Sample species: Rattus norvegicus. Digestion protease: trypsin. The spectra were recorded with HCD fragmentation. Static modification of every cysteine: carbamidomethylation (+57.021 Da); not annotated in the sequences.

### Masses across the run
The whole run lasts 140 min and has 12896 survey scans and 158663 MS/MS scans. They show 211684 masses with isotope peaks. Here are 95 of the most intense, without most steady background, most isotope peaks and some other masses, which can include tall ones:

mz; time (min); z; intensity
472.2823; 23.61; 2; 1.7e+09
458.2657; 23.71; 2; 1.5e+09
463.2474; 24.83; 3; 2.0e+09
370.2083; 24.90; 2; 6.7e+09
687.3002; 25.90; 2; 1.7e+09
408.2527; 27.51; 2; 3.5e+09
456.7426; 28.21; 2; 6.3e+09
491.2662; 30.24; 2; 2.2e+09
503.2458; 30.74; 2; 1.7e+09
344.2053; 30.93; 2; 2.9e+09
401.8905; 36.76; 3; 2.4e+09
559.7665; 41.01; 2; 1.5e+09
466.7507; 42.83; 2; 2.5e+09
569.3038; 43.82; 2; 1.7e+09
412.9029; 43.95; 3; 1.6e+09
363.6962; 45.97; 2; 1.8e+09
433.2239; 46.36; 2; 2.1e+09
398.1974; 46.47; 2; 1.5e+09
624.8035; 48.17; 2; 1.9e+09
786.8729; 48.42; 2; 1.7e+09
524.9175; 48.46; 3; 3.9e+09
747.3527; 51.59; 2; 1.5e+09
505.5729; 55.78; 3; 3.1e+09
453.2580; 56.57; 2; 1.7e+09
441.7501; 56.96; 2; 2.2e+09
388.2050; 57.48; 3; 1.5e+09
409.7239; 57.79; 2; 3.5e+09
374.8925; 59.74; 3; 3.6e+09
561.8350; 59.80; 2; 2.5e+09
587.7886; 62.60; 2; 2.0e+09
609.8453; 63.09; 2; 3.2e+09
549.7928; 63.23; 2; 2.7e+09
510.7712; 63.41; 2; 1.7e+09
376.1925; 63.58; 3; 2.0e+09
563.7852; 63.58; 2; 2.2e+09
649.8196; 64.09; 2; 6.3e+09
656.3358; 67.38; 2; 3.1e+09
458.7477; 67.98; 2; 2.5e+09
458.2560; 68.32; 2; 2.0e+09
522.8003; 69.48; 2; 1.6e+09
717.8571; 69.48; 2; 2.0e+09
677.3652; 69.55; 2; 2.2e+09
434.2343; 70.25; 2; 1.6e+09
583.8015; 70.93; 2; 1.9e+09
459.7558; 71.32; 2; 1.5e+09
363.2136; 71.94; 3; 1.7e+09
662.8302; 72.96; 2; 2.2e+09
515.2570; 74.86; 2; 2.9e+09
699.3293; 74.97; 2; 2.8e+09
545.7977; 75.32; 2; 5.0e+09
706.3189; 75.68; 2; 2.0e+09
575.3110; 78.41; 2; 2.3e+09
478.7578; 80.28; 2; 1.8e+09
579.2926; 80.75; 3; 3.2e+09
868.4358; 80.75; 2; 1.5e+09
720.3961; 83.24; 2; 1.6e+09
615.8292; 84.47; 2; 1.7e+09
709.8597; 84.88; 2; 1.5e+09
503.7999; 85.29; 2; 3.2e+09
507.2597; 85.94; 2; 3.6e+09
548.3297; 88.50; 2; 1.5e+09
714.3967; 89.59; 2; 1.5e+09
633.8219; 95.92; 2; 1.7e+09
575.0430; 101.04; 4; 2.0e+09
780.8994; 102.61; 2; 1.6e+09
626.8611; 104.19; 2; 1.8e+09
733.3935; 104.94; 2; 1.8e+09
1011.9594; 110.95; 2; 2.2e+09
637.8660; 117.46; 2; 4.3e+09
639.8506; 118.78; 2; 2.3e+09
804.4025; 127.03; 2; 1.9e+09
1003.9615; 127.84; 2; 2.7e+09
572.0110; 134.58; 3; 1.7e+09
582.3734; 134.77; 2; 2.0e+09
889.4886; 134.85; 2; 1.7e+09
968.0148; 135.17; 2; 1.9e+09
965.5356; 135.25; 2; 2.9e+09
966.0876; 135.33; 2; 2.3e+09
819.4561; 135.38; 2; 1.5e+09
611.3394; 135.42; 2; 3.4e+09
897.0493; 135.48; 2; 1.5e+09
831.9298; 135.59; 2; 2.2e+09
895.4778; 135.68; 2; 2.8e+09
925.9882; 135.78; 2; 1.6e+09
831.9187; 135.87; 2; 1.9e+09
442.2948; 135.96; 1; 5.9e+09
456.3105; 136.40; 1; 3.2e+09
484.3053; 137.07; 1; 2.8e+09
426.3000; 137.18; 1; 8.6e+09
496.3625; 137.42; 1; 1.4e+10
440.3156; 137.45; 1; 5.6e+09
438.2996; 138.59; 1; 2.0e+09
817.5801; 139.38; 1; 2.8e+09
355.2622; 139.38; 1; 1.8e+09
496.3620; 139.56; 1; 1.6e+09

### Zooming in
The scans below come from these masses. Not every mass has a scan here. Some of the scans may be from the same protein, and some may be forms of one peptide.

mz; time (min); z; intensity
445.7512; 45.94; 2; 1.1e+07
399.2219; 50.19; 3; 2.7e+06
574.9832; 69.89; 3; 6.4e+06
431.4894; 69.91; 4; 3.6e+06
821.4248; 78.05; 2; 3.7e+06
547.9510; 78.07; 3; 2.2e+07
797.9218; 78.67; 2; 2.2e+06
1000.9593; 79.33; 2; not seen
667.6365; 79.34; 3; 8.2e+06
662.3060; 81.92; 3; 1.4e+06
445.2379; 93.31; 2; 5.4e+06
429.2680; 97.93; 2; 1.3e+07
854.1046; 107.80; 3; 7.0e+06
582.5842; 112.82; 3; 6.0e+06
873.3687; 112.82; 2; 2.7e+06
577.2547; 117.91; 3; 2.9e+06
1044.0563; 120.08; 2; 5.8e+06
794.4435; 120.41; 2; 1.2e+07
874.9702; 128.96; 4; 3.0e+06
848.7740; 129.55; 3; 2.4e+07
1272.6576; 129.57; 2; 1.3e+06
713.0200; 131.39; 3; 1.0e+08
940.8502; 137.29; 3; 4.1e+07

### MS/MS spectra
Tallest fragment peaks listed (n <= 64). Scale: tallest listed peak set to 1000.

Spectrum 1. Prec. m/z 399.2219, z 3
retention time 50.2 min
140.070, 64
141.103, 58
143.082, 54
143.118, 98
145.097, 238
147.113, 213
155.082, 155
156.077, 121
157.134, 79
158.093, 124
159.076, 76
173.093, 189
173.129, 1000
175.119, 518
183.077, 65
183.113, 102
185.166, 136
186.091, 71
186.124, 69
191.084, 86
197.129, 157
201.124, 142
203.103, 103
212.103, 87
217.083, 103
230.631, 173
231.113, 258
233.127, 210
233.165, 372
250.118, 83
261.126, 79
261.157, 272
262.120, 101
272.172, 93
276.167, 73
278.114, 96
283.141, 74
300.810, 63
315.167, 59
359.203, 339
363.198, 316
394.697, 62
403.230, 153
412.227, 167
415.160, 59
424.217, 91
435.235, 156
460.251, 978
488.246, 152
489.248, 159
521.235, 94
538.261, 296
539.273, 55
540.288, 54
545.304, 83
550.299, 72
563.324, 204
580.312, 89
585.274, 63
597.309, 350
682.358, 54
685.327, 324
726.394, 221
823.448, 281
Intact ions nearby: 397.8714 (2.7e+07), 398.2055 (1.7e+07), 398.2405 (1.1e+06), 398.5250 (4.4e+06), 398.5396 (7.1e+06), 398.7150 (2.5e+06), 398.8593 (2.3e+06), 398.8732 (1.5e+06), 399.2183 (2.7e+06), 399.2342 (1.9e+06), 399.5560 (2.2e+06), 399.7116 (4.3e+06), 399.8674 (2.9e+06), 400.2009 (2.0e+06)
Explained peaks: y1 +R at 175.119, y2 +P at 272.172, y3 +Y at 435.235, y5 +YK at 726.394, y6 +P at 823.448, y6^2+ at 412.227, b2 +TV at 201.124, y1-17 at 158.093, b2-18 at 183.113, a2 at 173.129
Interpretation: TVTAPYKYPR (confident, 99%)
Protein: Acyl-coenzyme A synthetase ACSM5, mitochondrial (Acsm5, Q6AYT9)

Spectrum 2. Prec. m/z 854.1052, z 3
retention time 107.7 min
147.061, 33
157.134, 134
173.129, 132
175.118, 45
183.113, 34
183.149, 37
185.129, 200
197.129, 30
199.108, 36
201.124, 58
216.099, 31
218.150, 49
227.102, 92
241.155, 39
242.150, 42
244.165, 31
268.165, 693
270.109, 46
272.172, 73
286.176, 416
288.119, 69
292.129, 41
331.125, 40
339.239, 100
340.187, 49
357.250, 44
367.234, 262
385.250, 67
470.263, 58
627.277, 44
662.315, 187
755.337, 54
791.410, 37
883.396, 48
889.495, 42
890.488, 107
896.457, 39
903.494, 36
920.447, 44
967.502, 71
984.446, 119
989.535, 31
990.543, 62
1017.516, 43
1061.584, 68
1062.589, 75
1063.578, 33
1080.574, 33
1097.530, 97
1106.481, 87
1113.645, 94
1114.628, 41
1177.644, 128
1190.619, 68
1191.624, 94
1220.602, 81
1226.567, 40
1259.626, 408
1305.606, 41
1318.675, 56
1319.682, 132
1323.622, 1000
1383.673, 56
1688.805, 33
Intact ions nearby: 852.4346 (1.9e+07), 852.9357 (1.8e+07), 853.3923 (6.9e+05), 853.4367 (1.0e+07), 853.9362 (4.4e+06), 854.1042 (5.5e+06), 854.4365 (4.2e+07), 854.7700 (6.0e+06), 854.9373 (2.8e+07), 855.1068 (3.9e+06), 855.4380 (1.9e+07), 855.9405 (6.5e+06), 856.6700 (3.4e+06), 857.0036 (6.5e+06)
Explained peaks: y1 +R at 175.118, y7 at 896.457, y8 +A at 967.502, y9 +L at 1080.574, y10 +P at 1177.644, b2 +AI at 185.129, b9 at 791.410, b10 +V at 890.488, b13 +SQD at 1220.602, b14 +Y at 1383.673, y9-17 at 1063.578, y10-64 at 1113.645, a2 at 157.134
Interpretation: AIQVHGGAGVSQDYPLANM[Oxidation]YAIIR (probable, 90%)
Protein: Acyl-CoA dehydrogenase family member 11 (Acad11, B3DMA2)

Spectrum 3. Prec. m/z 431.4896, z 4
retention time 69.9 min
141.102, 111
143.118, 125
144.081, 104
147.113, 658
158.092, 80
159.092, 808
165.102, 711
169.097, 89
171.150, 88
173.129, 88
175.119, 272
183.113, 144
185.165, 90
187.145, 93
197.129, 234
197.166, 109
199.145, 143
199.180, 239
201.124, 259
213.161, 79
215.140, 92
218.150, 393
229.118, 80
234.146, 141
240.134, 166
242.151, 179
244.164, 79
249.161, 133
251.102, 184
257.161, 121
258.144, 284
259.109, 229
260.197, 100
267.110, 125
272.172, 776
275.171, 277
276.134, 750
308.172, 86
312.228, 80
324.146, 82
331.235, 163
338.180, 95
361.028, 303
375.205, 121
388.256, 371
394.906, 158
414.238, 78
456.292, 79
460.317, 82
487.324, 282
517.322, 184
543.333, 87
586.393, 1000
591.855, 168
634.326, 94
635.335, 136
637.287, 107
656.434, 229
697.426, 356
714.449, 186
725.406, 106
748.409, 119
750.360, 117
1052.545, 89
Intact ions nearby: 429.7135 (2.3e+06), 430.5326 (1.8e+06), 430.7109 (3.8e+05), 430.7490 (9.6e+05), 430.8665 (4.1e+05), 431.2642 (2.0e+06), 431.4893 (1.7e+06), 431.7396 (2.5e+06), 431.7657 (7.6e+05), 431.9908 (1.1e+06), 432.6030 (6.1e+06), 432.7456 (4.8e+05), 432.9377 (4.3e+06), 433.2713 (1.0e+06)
Explained peaks: y1 +K at 147.113, y2 +A at 218.150, y3 +I at 331.235, y6 +AHW at 725.406, y2-17 at 201.124, b9-17 at 1052.545, immonium W at 159.092
Interpretation: KLYEHEVVAHWIAK (probable, 90%)
Protein: Acyl-CoA dehydrogenase family member 11 (Acad11, B3DMA2)
Likely also present: FQVVIQK [z=2] - y2 at 275.171, b2 at 276.134, b3 at 375.205, y3 at 388.256, y4 at 487.324, y5 at 586.393, y6 at 714.449

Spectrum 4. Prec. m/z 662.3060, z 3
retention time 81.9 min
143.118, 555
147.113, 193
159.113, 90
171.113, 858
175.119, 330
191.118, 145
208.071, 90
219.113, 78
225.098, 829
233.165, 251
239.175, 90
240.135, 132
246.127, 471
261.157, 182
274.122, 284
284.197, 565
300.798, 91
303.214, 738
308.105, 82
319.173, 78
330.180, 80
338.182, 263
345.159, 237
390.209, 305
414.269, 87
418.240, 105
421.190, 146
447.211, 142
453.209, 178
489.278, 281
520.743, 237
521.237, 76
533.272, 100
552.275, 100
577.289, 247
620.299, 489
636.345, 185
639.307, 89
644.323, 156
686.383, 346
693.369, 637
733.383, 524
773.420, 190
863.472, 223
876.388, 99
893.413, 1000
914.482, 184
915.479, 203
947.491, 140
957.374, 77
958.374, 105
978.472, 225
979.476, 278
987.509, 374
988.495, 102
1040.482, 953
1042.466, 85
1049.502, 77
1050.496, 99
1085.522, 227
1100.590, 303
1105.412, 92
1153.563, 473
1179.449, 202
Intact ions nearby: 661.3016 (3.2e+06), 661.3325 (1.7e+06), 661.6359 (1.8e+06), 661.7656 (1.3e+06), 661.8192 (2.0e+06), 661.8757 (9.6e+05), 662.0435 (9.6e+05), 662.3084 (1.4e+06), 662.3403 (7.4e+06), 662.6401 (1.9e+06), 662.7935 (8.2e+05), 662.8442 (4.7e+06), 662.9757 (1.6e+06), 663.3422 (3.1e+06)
Explained peaks: y1 +R at 175.119, y3 +SG at 319.173, y4 +A at 390.209, y5 +V at 489.278, y6 +F at 636.345, y7 +G at 693.369, y9 +GL at 863.472, b10 at 1179.449, y7-18^2+ at 338.182, b9-17 at 1105.412
Interpretation: MVEHSQCSYGLGFVASGR (probable, 90%)
Protein: Acyl-coenzyme A synthetase ACSM5, mitochondrial (Acsm5, Q6AYT9)

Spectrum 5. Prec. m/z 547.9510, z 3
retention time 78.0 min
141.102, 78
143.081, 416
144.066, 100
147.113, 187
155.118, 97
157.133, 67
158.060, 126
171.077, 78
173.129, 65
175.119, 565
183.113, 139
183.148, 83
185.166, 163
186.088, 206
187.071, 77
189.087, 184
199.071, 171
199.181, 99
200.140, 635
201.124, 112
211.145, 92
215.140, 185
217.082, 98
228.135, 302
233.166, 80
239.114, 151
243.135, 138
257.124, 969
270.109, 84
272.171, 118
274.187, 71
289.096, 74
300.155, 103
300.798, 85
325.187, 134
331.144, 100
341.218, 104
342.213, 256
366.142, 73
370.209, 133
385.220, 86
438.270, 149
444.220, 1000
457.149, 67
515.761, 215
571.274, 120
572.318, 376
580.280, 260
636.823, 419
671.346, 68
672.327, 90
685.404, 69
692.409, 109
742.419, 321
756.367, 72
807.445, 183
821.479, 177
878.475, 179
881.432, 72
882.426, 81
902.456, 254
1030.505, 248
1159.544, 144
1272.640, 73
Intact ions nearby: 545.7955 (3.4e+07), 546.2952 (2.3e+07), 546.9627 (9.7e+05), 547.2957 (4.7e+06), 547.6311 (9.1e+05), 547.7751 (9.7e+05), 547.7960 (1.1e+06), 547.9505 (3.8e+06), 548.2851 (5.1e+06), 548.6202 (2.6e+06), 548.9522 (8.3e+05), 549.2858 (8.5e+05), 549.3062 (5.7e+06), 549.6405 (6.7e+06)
Explained peaks: y1 +R at 175.119, y4 +PGD at 444.220, y5 +K at 572.318, y6 +L at 685.404, y7 +G at 742.419, y8 +C at 902.456, y10 +GA at 1030.505, y10^2+ at 515.761, y11 +E at 1159.544, y11^2+ at 580.280, y12 +L at 1272.640, y12^2+ at 636.823, b2 +AA at 143.081, b3 +N at 257.124, b4 +I at 370.209, y11-18^2+ at 571.274, b3-18 at 239.114, b9-18 at 882.426, a4 at 342.213, AN internal at 186.088, EG internal at 187.071, NI-28 internal at 200.140, LE-28 internal at 215.140, NI internal at 228.135, LE internal at 243.135, PGD internal at 270.109, GAC internal at 289.096, LEG internal at 300.155, CGL internal at 331.144, NIL internal at 341.218
Interpretation: AANILEGACGLKPGDR (confident, 99%)
Protein: Acyl-coenzyme A synthetase ACSM5, mitochondrial (Acsm5, Q6AYT9)

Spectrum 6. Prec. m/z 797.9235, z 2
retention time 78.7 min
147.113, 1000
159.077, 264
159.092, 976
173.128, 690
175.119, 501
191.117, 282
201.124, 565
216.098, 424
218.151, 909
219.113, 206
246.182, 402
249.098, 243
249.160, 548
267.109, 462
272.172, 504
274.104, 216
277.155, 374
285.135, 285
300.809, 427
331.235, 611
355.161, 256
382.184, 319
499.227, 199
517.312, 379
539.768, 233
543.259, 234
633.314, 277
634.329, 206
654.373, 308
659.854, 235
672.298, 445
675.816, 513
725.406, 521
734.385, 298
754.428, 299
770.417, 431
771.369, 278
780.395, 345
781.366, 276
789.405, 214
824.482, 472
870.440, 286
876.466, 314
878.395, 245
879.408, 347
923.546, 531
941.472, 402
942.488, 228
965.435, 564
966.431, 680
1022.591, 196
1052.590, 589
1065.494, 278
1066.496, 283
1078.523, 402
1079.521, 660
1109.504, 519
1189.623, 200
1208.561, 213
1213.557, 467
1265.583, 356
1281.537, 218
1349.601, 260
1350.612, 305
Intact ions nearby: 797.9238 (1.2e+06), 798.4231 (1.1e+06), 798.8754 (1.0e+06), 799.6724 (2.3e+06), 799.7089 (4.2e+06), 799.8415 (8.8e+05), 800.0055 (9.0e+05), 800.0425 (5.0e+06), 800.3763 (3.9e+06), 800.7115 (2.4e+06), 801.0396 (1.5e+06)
Compared with scan 3, this peptide measures about 128.10 Da lighter. The peaks in common include scan 3's y1, y2, y3 and y6.
Explained peaks: y1 +K at 147.113, y2 +A at 218.151, y3 +I at 331.235, y4 +W at 517.312, y5 +H at 654.373, y6 +A at 725.406, y7 +V at 824.482, y8 +V at 923.546, y9 +E at 1052.590, y11^2+ +EH at 659.854, b2 +LY at 277.155, b4 +EH at 543.259, b5 +E at 672.298, b6 +V at 771.369, b7 +V at 870.440, b8 +A at 941.472, b9 +H at 1078.523, b9^2+ at 539.768, y2-17 at 201.124, a2 at 249.160, prec-17^2+ at 789.405, EH-18 internal at 249.098, EH internal at 267.109, immonium W at 159.092
Interpretation: LYEHEVVAHWIAK (confident, 99%)
Protein: Acyl-CoA dehydrogenase family member 11 (Acad11, B3DMA2)

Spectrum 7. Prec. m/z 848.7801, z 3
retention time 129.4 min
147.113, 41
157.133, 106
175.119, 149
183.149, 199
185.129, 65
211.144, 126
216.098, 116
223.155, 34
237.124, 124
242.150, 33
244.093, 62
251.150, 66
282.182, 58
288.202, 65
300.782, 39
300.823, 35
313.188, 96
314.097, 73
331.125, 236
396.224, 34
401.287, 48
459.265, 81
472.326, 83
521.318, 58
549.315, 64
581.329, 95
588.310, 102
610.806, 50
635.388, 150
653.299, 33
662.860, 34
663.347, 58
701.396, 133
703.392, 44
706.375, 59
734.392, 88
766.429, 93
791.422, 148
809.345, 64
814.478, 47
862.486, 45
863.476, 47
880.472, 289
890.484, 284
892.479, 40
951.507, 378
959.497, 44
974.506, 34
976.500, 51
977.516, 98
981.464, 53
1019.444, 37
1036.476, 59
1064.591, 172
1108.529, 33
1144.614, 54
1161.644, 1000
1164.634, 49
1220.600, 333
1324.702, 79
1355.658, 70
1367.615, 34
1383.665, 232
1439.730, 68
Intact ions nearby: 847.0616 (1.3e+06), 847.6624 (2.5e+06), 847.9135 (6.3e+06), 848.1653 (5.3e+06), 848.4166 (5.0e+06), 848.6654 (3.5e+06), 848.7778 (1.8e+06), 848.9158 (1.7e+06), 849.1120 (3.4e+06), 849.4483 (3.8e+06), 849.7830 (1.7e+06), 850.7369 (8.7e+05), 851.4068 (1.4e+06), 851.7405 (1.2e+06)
Relative to scan 2, the neutral mass is about 15.98 Da lighter. The peaks in common include that scan's b2, b9, b10, b13, b14 and y1. Moved by the same mass: scan 2's y7 to 880.472, y8 to 951.507, y9 to 1064.591, y10 to 1161.644.
Explained peaks: y1 +R at 175.119, y2 +I at 288.202, y3 +I at 401.287, y4 +A at 472.326, y5 +Y at 635.388, y6 +M at 766.429, y7 +N at 880.472, y8 +A at 951.507, y9 +L at 1064.591, y10 +P at 1161.644, y10^2+ at 581.329, y11 +Y at 1324.702, y11^2+ at 662.860, y12 +D at 1439.730, b2 +AI at 185.129, b3 +Q at 313.188, b5 +VH at 549.315, b8 +GGA at 734.392, b9 +G at 791.422, b10 +V at 890.484, b11 +S at 977.516, b13 +QD at 1220.600, b13^2+ at 610.806, b14 +Y at 1383.665, y10-17 at 1144.614, b11-18 at 959.497, a2 at 157.133, a5 at 521.318, a10 at 862.486, PL-28 internal at 183.149, PL internal at 211.144, SQ internal at 216.098, IQ internal at 242.150, QD internal at 244.093, PLA internal at 282.182, SQD internal at 331.125, PLAN internal at 396.224
Interpretation: AIQVHGGAGVSQDYPLANMYAIIR (probable, 90%)
Protein: Acyl-CoA dehydrogenase family member 11 (Acad11, B3DMA2)
Likely also present: HLGIVGECNIQFALHPTSM[Oxidation]EYCIIEVNAR [z=4] - b2 at 251.150, y4 at 459.265, y5 at 588.310, y6 at 701.396, y7 at 814.478, y8 at 974.506

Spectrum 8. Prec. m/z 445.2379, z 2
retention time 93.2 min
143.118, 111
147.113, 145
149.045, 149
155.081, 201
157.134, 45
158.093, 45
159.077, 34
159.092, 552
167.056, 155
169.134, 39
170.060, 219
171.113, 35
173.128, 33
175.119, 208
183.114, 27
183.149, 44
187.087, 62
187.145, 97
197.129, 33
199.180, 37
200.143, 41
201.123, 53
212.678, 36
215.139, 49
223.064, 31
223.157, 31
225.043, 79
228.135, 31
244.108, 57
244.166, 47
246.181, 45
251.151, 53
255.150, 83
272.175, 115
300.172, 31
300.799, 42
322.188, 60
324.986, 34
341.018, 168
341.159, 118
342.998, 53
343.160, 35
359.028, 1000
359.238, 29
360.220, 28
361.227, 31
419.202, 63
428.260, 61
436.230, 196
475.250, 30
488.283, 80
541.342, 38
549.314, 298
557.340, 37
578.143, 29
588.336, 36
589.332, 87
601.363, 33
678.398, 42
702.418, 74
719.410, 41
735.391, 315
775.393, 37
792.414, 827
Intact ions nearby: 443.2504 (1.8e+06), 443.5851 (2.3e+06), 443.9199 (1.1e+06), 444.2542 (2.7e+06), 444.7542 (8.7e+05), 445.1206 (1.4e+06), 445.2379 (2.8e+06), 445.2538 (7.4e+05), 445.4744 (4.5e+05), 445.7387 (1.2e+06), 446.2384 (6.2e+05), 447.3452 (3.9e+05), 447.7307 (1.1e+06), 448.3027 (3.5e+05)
Explained peaks: y1 +R at 175.119, y2 +F at 322.188, y3 +N at 436.230, y4 +I at 549.314, y5 +W at 735.391, y6 +G at 792.414, b2 +PG at 155.081, b3 +W at 341.159, y1-17 at 158.093, y3-17 at 419.202, y6-17 at 775.393, IN internal at 228.135, GW internal at 244.108, WI-28 internal at 272.175, WI internal at 300.172, immonium W at 159.092
Interpretation: PGWINFR (confident, 99%)
Protein: Acyl-coenzyme A synthetase ACSM5, mitochondrial (Acsm5, Q6AYT9)

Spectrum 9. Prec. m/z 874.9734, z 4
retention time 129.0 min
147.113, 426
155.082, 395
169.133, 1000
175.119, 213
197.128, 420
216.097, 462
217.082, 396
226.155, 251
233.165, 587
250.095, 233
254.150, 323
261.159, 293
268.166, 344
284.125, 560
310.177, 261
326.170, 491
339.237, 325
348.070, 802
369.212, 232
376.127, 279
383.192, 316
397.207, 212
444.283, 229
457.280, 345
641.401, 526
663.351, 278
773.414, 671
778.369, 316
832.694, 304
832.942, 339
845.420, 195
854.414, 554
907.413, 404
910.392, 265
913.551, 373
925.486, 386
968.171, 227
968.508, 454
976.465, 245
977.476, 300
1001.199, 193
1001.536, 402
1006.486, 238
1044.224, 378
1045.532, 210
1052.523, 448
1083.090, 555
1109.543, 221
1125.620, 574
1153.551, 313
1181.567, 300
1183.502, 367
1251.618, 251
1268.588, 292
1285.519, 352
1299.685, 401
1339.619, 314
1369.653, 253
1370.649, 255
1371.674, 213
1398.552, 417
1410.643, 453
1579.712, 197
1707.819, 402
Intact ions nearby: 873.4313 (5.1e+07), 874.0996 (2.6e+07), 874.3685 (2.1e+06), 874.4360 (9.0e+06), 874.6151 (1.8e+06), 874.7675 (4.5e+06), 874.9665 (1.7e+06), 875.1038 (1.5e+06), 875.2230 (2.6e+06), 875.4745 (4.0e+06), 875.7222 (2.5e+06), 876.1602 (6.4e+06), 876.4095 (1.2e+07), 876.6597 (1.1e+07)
Explained peaks: y1 +K at 147.113, y8 at 913.551, y8^2+ at 457.280, y10 +PD at 1125.620, y12 +SS at 1299.685, y21^2+ at 1083.090, y28^3+ at 968.171, y29^3+ +V at 1001.199, y30^3+ +E at 1044.224, b3 +IGP at 268.166, y28^3+ 13C at 968.508, y29^3+ 13C at 1001.536
Interpretation: IGPVEVESALAEHPAVLESAVVSSPDP[Oxidation]IRGEVVK (unlikely, 35%)
Protein: Acyl-coenzyme A synthetase ACSM5, mitochondrial (Acsm5, Q6AYT9), if the peptide is right

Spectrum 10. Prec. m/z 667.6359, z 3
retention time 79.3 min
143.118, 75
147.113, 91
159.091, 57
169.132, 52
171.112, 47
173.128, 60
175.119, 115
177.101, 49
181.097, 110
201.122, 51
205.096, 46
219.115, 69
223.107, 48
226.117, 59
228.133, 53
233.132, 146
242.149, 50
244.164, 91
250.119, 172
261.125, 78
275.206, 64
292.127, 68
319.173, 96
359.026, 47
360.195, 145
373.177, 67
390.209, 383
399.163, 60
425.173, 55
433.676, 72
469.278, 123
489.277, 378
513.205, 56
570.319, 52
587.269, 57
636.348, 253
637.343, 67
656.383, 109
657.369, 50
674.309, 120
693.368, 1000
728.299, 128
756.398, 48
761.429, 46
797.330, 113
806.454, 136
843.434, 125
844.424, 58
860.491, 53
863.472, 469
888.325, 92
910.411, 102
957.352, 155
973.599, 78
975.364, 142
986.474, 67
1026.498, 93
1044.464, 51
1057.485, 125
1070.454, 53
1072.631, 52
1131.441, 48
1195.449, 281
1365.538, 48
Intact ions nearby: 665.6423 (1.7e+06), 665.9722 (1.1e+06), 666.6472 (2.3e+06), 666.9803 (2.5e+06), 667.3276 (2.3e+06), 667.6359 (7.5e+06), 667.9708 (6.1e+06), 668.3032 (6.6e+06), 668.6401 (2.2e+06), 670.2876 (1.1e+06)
Against scan 4, the neutral mass is about 15.99 Da heavier. Shared peaks include scan 4's y1, y3, y4, y5, y6, y7 and y9. Moved by the same mass: scan 4's b10 to 1195.449.
Explained peaks: y1 +R at 175.119, y3 +SG at 319.173, y4 +A at 390.209, y5 +V at 489.277, y6 +F at 636.348, y7 +G at 693.368, y8 +L at 806.454, y9 +G at 863.472, b4 at 513.205, b6 +SQ at 728.299, b7 +C at 888.325, b8 +S at 975.364, b10 +YG at 1195.449, b12 +LG at 1365.538, y4-17 at 373.177, b8-18 at 957.352, a2 at 219.115, GL-28 internal at 143.118, GL internal at 171.112, GF-28 internal at 177.101, GF internal at 205.096, GLG internal at 228.133
Interpretation: M[Oxidation]VEHSQCSYGLGFVASGR (confident, 99%)
Protein: Acyl-coenzyme A synthetase ACSM5, mitochondrial (Acsm5, Q6AYT9)

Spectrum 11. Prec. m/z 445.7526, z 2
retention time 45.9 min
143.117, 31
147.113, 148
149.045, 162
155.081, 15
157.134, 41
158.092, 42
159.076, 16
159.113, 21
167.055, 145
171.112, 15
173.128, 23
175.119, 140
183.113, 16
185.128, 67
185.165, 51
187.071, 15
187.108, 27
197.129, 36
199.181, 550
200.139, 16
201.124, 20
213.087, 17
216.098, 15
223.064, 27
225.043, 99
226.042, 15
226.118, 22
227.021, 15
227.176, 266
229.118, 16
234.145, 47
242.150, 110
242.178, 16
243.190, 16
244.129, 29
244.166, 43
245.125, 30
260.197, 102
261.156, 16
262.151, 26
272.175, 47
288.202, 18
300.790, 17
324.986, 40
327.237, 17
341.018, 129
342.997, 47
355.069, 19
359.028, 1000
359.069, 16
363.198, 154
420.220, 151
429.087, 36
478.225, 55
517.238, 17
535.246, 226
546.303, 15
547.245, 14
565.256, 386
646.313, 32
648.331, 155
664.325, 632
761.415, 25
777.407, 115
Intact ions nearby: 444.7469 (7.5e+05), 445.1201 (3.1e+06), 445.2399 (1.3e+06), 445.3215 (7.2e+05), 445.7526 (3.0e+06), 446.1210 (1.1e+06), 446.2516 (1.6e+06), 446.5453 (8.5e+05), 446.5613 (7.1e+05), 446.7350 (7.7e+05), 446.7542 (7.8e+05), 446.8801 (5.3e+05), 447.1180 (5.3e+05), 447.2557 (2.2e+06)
Explained peaks: y1 +R at 175.119, y2 +S at 262.151, y3 +T at 363.198, y4 +D at 478.225, y5 +S at 565.256, y6 +V at 664.325, y7 +L at 777.407, b2 +LL at 227.176, y1-17 at 158.092, y2-17 at 245.125, y5-18 at 547.245, y6-18 at 646.313, a2 at 199.181, VS-28 internal at 159.113, VS internal at 187.108
Interpretation: LLVSDTSR (confident, 99%)
Protein: Acyl-coenzyme A synthetase ACSM5, mitochondrial (Acsm5, Q6AYT9)

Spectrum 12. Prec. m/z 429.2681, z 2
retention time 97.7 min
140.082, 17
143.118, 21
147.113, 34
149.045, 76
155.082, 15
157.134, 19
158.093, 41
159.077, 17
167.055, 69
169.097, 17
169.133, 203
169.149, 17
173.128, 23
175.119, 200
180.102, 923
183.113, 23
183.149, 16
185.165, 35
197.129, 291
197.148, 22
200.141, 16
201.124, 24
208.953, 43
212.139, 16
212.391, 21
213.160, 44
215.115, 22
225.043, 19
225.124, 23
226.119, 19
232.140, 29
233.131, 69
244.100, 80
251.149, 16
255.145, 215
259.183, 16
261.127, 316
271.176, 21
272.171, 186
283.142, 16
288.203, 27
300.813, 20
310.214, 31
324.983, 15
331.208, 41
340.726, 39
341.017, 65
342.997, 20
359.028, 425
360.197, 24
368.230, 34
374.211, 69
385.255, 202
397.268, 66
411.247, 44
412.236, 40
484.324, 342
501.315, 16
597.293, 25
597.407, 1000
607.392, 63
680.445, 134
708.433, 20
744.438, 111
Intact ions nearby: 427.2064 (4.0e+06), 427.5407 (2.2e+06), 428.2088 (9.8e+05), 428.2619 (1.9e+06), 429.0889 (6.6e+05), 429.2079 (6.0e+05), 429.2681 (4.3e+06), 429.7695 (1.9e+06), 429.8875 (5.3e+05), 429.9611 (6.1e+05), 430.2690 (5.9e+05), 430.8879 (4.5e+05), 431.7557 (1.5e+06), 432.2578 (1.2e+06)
Explained peaks: y1 +R at 175.119, y2 +P at 272.171, y3 +L at 385.255, y4 +V at 484.324, y5 +L at 597.407, y6 +M[Oxidation] at 744.438, b2 +LM[Oxidation] at 261.127, b3 +L at 374.211, y1-17 at 158.093, y2-17 at 255.145, y3-17 at 368.230, y6-64 at 680.445, b2-64 at 197.129, b3-64 at 310.214, a2 at 233.131, prec-64^2+ at 397.268, LV-28 internal at 185.165, LV internal at 213.160, M[Oxidation]LV internal at 360.197
Interpretation: LM[Oxidation]LVLPR (confident, 99%)
Protein: Acyl-coenzyme A synthetase ACSM5, mitochondrial (Acsm5, Q6AYT9)

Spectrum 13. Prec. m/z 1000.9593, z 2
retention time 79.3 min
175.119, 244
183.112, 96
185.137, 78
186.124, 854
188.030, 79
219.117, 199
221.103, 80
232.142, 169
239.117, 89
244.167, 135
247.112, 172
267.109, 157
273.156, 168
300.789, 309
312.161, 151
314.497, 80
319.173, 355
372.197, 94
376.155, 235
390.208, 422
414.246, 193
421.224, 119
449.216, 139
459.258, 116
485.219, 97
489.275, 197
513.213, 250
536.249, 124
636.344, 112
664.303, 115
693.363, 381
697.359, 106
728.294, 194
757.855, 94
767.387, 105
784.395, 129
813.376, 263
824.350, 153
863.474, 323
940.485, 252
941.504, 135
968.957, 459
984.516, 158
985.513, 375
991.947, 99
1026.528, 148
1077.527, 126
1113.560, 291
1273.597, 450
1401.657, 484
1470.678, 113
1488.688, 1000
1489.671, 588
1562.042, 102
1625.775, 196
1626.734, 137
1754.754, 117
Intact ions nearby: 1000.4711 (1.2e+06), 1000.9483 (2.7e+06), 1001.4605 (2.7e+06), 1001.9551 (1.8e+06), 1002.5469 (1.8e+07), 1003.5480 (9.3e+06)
Same neutral mass as scan 10, in a different charge state and at about the same time. The peaks in common include scan 10's b6, y1, y3, y4, y5, y6, y7 and y9.
Explained peaks: y1 +R at 175.119, y2 +G at 232.142, y3 +S at 319.173, y4 +A at 390.208, y5 +V at 489.275, y6 +F at 636.344, y7 +G at 693.363, y9 +GL at 863.474, y10 +Y at 1026.528, y11 +S at 1113.560, y12 +C at 1273.597, y13 +Q at 1401.657, y14 +S at 1488.688, y15 +H at 1625.775, y15^2+ at 813.376, b2 +M[Oxidation]V at 247.112, b3 +E at 376.155, b4 +H at 513.213, b6 +SQ at 728.294, y4-18 at 372.197, y14-18 at 1470.678, b2-64 at 183.112, b4-64 at 449.216, b5-64 at 536.249, b6-64 at 664.303, a2 at 219.117, a4 at 485.219, prec-64^2+ at 968.957, prec-18^2+ at 991.947, EH internal at 267.109
Interpretation: M[Oxidation]VEHSQCSYGLGFVASGR (probable, 90%)
Protein: Acyl-coenzyme A synthetase ACSM5, mitochondrial (Acsm5, Q6AYT9)

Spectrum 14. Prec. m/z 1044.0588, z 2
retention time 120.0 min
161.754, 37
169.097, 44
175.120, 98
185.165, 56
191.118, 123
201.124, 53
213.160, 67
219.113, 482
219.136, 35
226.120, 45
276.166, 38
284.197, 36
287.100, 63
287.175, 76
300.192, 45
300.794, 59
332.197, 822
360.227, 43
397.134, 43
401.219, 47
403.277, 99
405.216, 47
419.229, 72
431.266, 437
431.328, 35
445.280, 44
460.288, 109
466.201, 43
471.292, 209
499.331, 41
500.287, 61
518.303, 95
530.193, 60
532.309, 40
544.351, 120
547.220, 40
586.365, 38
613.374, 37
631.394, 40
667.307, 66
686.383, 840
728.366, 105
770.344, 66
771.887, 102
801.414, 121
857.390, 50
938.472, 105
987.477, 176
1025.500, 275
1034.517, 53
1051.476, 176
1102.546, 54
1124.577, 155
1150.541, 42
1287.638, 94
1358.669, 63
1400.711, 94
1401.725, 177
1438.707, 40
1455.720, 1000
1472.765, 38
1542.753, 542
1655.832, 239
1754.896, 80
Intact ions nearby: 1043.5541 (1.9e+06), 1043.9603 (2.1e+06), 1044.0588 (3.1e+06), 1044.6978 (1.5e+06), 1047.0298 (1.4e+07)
Explained peaks: y1 +R at 175.120, y2 +T at 276.166, y4 +AL at 460.288, y6 +PE at 686.383, y7 +D at 801.414, y8 +H at 938.472, y9 +S at 1025.500, y10 +V at 1124.577, y11 +Y at 1287.638, y12 +A at 1358.669, y13 +P at 1455.720, y13^2+ at 728.366, y14 +S at 1542.753, y14^2+ at 771.887, y15 +L at 1655.832, y16 +V at 1754.896, b2 +AF at 219.113, b3 +I at 332.197, b4 +V at 431.266, b5 +L at 544.351, b13 at 1400.711, y13-17 at 1438.707, b6-18 at 613.374, a2 at 191.118, PA internal at 169.097, IV-28 internal at 185.165, LS internal at 201.124, IV internal at 213.160, VLS internal at 300.192, FIV internal at 360.227, b13 13C at 1401.725
Interpretation: AFIVLSPAYVSHDPEALTR with an M+1 precursor (confident, 99%)
Protein: Acyl-coenzyme A synthetase ACSM5, mitochondrial (Acsm5, Q6AYT9)

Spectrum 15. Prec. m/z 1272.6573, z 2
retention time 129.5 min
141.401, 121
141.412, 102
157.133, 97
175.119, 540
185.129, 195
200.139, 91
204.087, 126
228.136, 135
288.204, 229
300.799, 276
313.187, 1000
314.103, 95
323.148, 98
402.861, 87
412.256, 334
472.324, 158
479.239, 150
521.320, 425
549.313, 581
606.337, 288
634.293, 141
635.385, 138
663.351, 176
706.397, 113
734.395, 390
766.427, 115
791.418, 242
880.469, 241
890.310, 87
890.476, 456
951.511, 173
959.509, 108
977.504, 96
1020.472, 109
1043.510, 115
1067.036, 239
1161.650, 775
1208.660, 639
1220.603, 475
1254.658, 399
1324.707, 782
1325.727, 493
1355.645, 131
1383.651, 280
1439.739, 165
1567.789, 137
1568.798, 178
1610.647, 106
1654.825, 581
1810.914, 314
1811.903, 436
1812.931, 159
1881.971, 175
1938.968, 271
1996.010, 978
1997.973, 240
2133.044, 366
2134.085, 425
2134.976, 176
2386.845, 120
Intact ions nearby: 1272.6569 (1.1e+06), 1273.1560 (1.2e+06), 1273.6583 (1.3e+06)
Same neutral mass as scan 7, at another charge and at about the same time. Recurring here: scan 7's y4, y5, y6, y7, y8, y10, y11 and y12.
Explained peaks: y1 +R at 175.119, y2 +I at 288.204, y4 +AI at 472.324, y5 +Y at 635.385, y6 +M at 766.427, y7 +N at 880.469, y8 +A at 951.511, y10 +PL at 1161.650, y11 +Y at 1324.707, y12 +D at 1439.739, y13 +Q at 1567.789, y14 +S at 1654.825, y16 +GV at 1810.914, y17 +A at 1881.971, y18 +G at 1938.968, y19 +G at 1996.010, y20 +H at 2133.044, y20^2+ at 1067.036, b2 +AI at 185.129, b3 +Q at 313.187, b4 +V at 412.256, b5 +H at 549.313, b6 +G at 606.337, b7 +G at 663.351, b8 +A at 734.395, b9 +G at 791.418, b10 +V at 890.476, b11 +S at 977.504, b13 +QD at 1220.603, b14 +Y at 1383.651, b11-18 at 959.509, a2 at 157.133, a5 at 521.320, a8 at 706.397, QV-28 internal at 200.139, QV internal at 228.136, HGGA internal at 323.148, y13 13C at 1568.798, y16 13C at 1811.903
Interpretation: AIQVHGGAGVSQDYPLANMYAIIR (confident, 99%)
Protein: Acyl-CoA dehydrogenase family member 11 (Acad11, B3DMA2)

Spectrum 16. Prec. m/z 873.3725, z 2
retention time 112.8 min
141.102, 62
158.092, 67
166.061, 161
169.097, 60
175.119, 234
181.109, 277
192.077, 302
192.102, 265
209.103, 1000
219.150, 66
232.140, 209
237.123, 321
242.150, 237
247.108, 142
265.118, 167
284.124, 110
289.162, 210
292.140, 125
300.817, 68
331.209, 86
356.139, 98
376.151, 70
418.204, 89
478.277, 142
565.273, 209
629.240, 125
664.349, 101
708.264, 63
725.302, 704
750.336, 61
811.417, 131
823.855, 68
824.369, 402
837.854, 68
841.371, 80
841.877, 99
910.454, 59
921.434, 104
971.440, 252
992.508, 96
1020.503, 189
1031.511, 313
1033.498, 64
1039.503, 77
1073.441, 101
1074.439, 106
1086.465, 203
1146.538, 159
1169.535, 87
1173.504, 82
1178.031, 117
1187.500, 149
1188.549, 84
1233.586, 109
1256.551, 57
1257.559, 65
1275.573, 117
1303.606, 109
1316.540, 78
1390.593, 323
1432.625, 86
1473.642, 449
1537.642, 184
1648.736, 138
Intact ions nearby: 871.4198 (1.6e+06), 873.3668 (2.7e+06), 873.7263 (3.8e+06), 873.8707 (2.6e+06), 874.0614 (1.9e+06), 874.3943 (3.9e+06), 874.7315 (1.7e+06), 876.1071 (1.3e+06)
Explained peaks: y1 +R at 175.119, y2 +G at 232.140, y3 +V at 331.209, y4 +F at 478.277, y6 +FW at 811.417, y8 +GY at 1031.511, y9 +D at 1146.538, y10 +E at 1275.573, y12 +M[Oxidation]D at 1537.642, y13^2+ +H at 837.854, b2 +AH at 209.103, b3 +M[Oxidation] at 356.139, y1-17 at 158.092, y10-18 at 1257.559, y12-64 at 1473.642, b3-64 at 292.140, a2 at 181.109, prec-64^2+ at 841.371, prec-64^2+ 13C at 841.877
Interpretation: AHM[Oxidation]DEDGYFWFVGR (confident, 99%)
Protein: Acyl-coenzyme A synthetase ACSM5, mitochondrial (Acsm5, Q6AYT9)

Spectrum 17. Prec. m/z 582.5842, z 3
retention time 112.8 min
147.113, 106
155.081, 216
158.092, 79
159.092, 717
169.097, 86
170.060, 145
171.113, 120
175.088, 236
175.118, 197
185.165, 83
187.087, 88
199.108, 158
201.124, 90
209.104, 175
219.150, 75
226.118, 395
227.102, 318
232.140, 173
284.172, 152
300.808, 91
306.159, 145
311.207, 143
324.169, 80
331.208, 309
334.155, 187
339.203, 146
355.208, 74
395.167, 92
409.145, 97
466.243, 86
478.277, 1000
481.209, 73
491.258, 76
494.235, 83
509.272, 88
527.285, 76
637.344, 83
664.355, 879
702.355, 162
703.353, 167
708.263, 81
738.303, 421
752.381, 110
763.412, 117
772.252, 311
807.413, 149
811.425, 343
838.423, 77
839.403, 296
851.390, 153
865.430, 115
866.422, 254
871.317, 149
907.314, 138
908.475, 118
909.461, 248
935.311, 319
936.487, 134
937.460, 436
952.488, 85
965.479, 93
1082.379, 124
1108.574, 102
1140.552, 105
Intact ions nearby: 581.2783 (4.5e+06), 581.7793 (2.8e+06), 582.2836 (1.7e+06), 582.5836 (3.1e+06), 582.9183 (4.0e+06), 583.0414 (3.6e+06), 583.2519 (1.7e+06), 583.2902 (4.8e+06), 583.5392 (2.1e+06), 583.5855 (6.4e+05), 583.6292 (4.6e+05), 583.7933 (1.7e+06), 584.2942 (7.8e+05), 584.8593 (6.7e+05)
Same neutral mass as scan 16, at another charge and at about the same time. The peaks in common include scan 16's b2, y1, y2, y3, y4 and y6.
Explained peaks: y1 +R at 175.118, y2 +G at 232.140, y3 +V at 331.208, y4 +F at 478.277, y5 +W at 664.355, y6 +F at 811.425, b2 +AH at 209.104, b7 at 772.252, b8 +Y at 935.311, b9 +F at 1082.379, b11^2+ +WF at 708.263, y1-17 at 158.092, y5-17^2+ at 324.169, b8-64 at 871.317, immonium W at 159.092
Interpretation: AHM[Oxidation]DEDGYFWFVGR (confident, 99%)
Protein: Acyl-coenzyme A synthetase ACSM5, mitochondrial (Acsm5, Q6AYT9)

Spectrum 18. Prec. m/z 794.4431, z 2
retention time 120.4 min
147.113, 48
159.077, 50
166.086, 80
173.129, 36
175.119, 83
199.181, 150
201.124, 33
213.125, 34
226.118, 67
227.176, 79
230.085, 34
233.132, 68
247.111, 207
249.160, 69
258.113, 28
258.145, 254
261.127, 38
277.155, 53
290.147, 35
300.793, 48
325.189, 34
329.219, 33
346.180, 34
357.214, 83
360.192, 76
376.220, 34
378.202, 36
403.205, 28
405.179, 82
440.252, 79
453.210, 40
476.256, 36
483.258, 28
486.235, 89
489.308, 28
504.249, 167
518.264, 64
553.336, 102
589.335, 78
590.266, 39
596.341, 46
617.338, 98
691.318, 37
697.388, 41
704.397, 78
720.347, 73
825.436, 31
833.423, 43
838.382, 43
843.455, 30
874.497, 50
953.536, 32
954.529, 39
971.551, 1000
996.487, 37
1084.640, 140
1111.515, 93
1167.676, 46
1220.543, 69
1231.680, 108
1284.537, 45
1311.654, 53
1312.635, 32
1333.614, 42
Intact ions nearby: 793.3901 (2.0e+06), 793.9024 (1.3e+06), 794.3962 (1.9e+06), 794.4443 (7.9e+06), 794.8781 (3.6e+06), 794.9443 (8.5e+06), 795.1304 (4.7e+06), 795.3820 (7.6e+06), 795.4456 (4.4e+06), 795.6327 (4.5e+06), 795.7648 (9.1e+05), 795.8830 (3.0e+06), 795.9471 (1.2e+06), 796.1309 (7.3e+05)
Explained peaks: y1 +K at 147.113, y3 +TQ at 376.220, y4 +L at 489.308, y6 +SQ at 704.397, y8 +GI at 874.497, y9 +P at 971.551, y10 +I at 1084.640, y11 +M[Oxidation] at 1231.680, b2 +TG at 159.077, b3 +V at 258.145, b4 +V at 357.214, b5 +M[Oxidation] at 504.249, b6 +I at 617.338, y9-18 at 953.536, y9-17 at 954.529, y11-64 at 1167.676, b5-64 at 440.252, b5-18 at 486.235, b6-64 at 553.336, a4 at 329.219, a5 at 476.256, a6 at 589.335, IS-28 internal at 173.129, IS internal at 201.124, M[Oxidation]I-28 internal at 233.132, VM[Oxidation] internal at 247.111, M[Oxidation]I internal at 261.127, VVM[Oxidation] internal at 346.180, GVVM[Oxidation] internal at 403.205, PGISQ internal at 483.258, PGISQL internal at 596.341
Interpretation: TGVVM[Oxidation]IPGISQLTQK (confident, 99%)
Protein: Acyl-coenzyme A synthetase ACSM5, mitochondrial (Acsm5, Q6AYT9)

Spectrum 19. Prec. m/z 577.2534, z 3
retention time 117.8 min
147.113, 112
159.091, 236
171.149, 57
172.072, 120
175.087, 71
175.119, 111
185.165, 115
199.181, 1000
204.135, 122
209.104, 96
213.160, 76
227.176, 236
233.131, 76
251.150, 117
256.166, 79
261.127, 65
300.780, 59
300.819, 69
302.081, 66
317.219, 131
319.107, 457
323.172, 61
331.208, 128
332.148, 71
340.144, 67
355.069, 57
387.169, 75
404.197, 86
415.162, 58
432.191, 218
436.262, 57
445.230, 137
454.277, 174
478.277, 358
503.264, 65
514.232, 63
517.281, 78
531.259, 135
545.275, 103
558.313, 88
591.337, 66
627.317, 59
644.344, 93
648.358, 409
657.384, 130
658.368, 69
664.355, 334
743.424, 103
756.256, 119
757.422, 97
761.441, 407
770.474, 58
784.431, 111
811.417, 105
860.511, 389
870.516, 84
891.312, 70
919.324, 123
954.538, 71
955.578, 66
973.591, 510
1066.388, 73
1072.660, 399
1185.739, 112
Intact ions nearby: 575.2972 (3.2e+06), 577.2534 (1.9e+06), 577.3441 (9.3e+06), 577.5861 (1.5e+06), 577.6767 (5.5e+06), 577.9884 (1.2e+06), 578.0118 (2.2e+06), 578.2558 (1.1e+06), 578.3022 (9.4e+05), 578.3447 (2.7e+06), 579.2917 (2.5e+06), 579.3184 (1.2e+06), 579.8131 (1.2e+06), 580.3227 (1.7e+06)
Relative to scan 16, the neutral mass is about 15.99 Da lighter. Shared peaks include that scan's b2, y1, y3, y4 and y6. Shifted by that mass: scan 16's b3 to 340.144.
Explained peaks: y1 +R at 175.119, y3 +VG at 331.208, y4 +F at 478.277, y5 +W at 664.355, y6 +F at 811.417, b2 +AH at 209.104, b3 +M at 340.144, b7 at 756.256, b8 +Y at 919.324, b9 +F at 1066.388, immonium W at 159.091
Interpretation: AHMDEDGYFWFVGR (confident, 99%)
Protein: Acyl-coenzyme A synthetase ACSM5, mitochondrial (Acsm5, Q6AYT9)
Likely also present: LLGNM[Oxidation]IVIVLGHHLGK [z=3] - y1 at 147.113, y2 at 204.135, b2 at 227.176, y3 at 317.219, y4 at 454.277, b5 at 545.275, y5 at 591.337, y6 at 648.358, b7 at 757.422, y7 at 761.441, y8 at 860.511, b8 at 870.516, y9 at 973.591, y10 at 1072.660, y11 at 1185.739

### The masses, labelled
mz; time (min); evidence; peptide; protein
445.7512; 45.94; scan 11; LLVSDTSR; Acsm5
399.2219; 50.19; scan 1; TVTAPYKYPR; Acsm5
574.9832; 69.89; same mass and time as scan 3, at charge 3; KLYEHEVVAHWIAK; Acad11
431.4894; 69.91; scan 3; KLYEHEVVAHWIAK; Acad11
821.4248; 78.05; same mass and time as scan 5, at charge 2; AANILEGACGLKPGDR; Acsm5
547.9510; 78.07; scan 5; AANILEGACGLKPGDR; Acsm5
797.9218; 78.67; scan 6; LYEHEVVAHWIAK; Acad11
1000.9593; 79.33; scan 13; M[Oxidation]VEHSQCSYGLGFVASGR; Acsm5
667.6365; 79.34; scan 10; M[Oxidation]VEHSQCSYGLGFVASGR; Acsm5
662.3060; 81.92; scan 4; MVEHSQCSYGLGFVASGR; Acsm5
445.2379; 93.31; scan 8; PGWINFR; Acsm5
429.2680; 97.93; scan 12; LM[Oxidation]LVLPR; Acsm5
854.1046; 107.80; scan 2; AIQVHGGAGVSQDYPLANM[Oxidation]YAIIR; Acad11
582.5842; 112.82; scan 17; AHM[Oxidation]DEDGYFWFVGR; Acsm5
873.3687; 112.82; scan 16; AHM[Oxidation]DEDGYFWFVGR; Acsm5
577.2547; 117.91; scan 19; AHMDEDGYFWFVGR; Acsm5
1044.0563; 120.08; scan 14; AFIVLSPAYVSHDPEALTR with an M+1 precursor; Acsm5
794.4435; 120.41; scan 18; TGVVM[Oxidation]IPGISQLTQK; Acsm5
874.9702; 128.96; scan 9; IGPVEVESALAEHPAVLESAVVSSPDP[Oxidation]IRGEVVK (only a guess); Acsm5, if the peptide is right
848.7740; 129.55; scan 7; AIQVHGGAGVSQDYPLANMYAIIR; Acad11
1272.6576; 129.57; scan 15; AIQVHGGAGVSQDYPLANMYAIIR; Acad11
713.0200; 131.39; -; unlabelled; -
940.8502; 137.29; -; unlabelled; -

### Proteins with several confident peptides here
- Scans 1, 4, 5, 8, 10, 11, 12, 13, 14, 16, 17, 18 and 19: 9 peptides of Acyl-coenzyme A synthetase ACSM5, mitochondrial (Acsm5, Q6AYT9). These scans cover residues 101-123, 137-151, 189-203, 238-255, 456-469, 515-533 and 541-550 of its 578 residues. Scan 9 may belong here too.
- Scans 2, 3, 6, 7 and 15: 3 peptides of Acyl-CoA dehydrogenase family member 11 (Acad11, B3DMA2). These scans cover residues 662-675 and 724-747 of its 779 residues.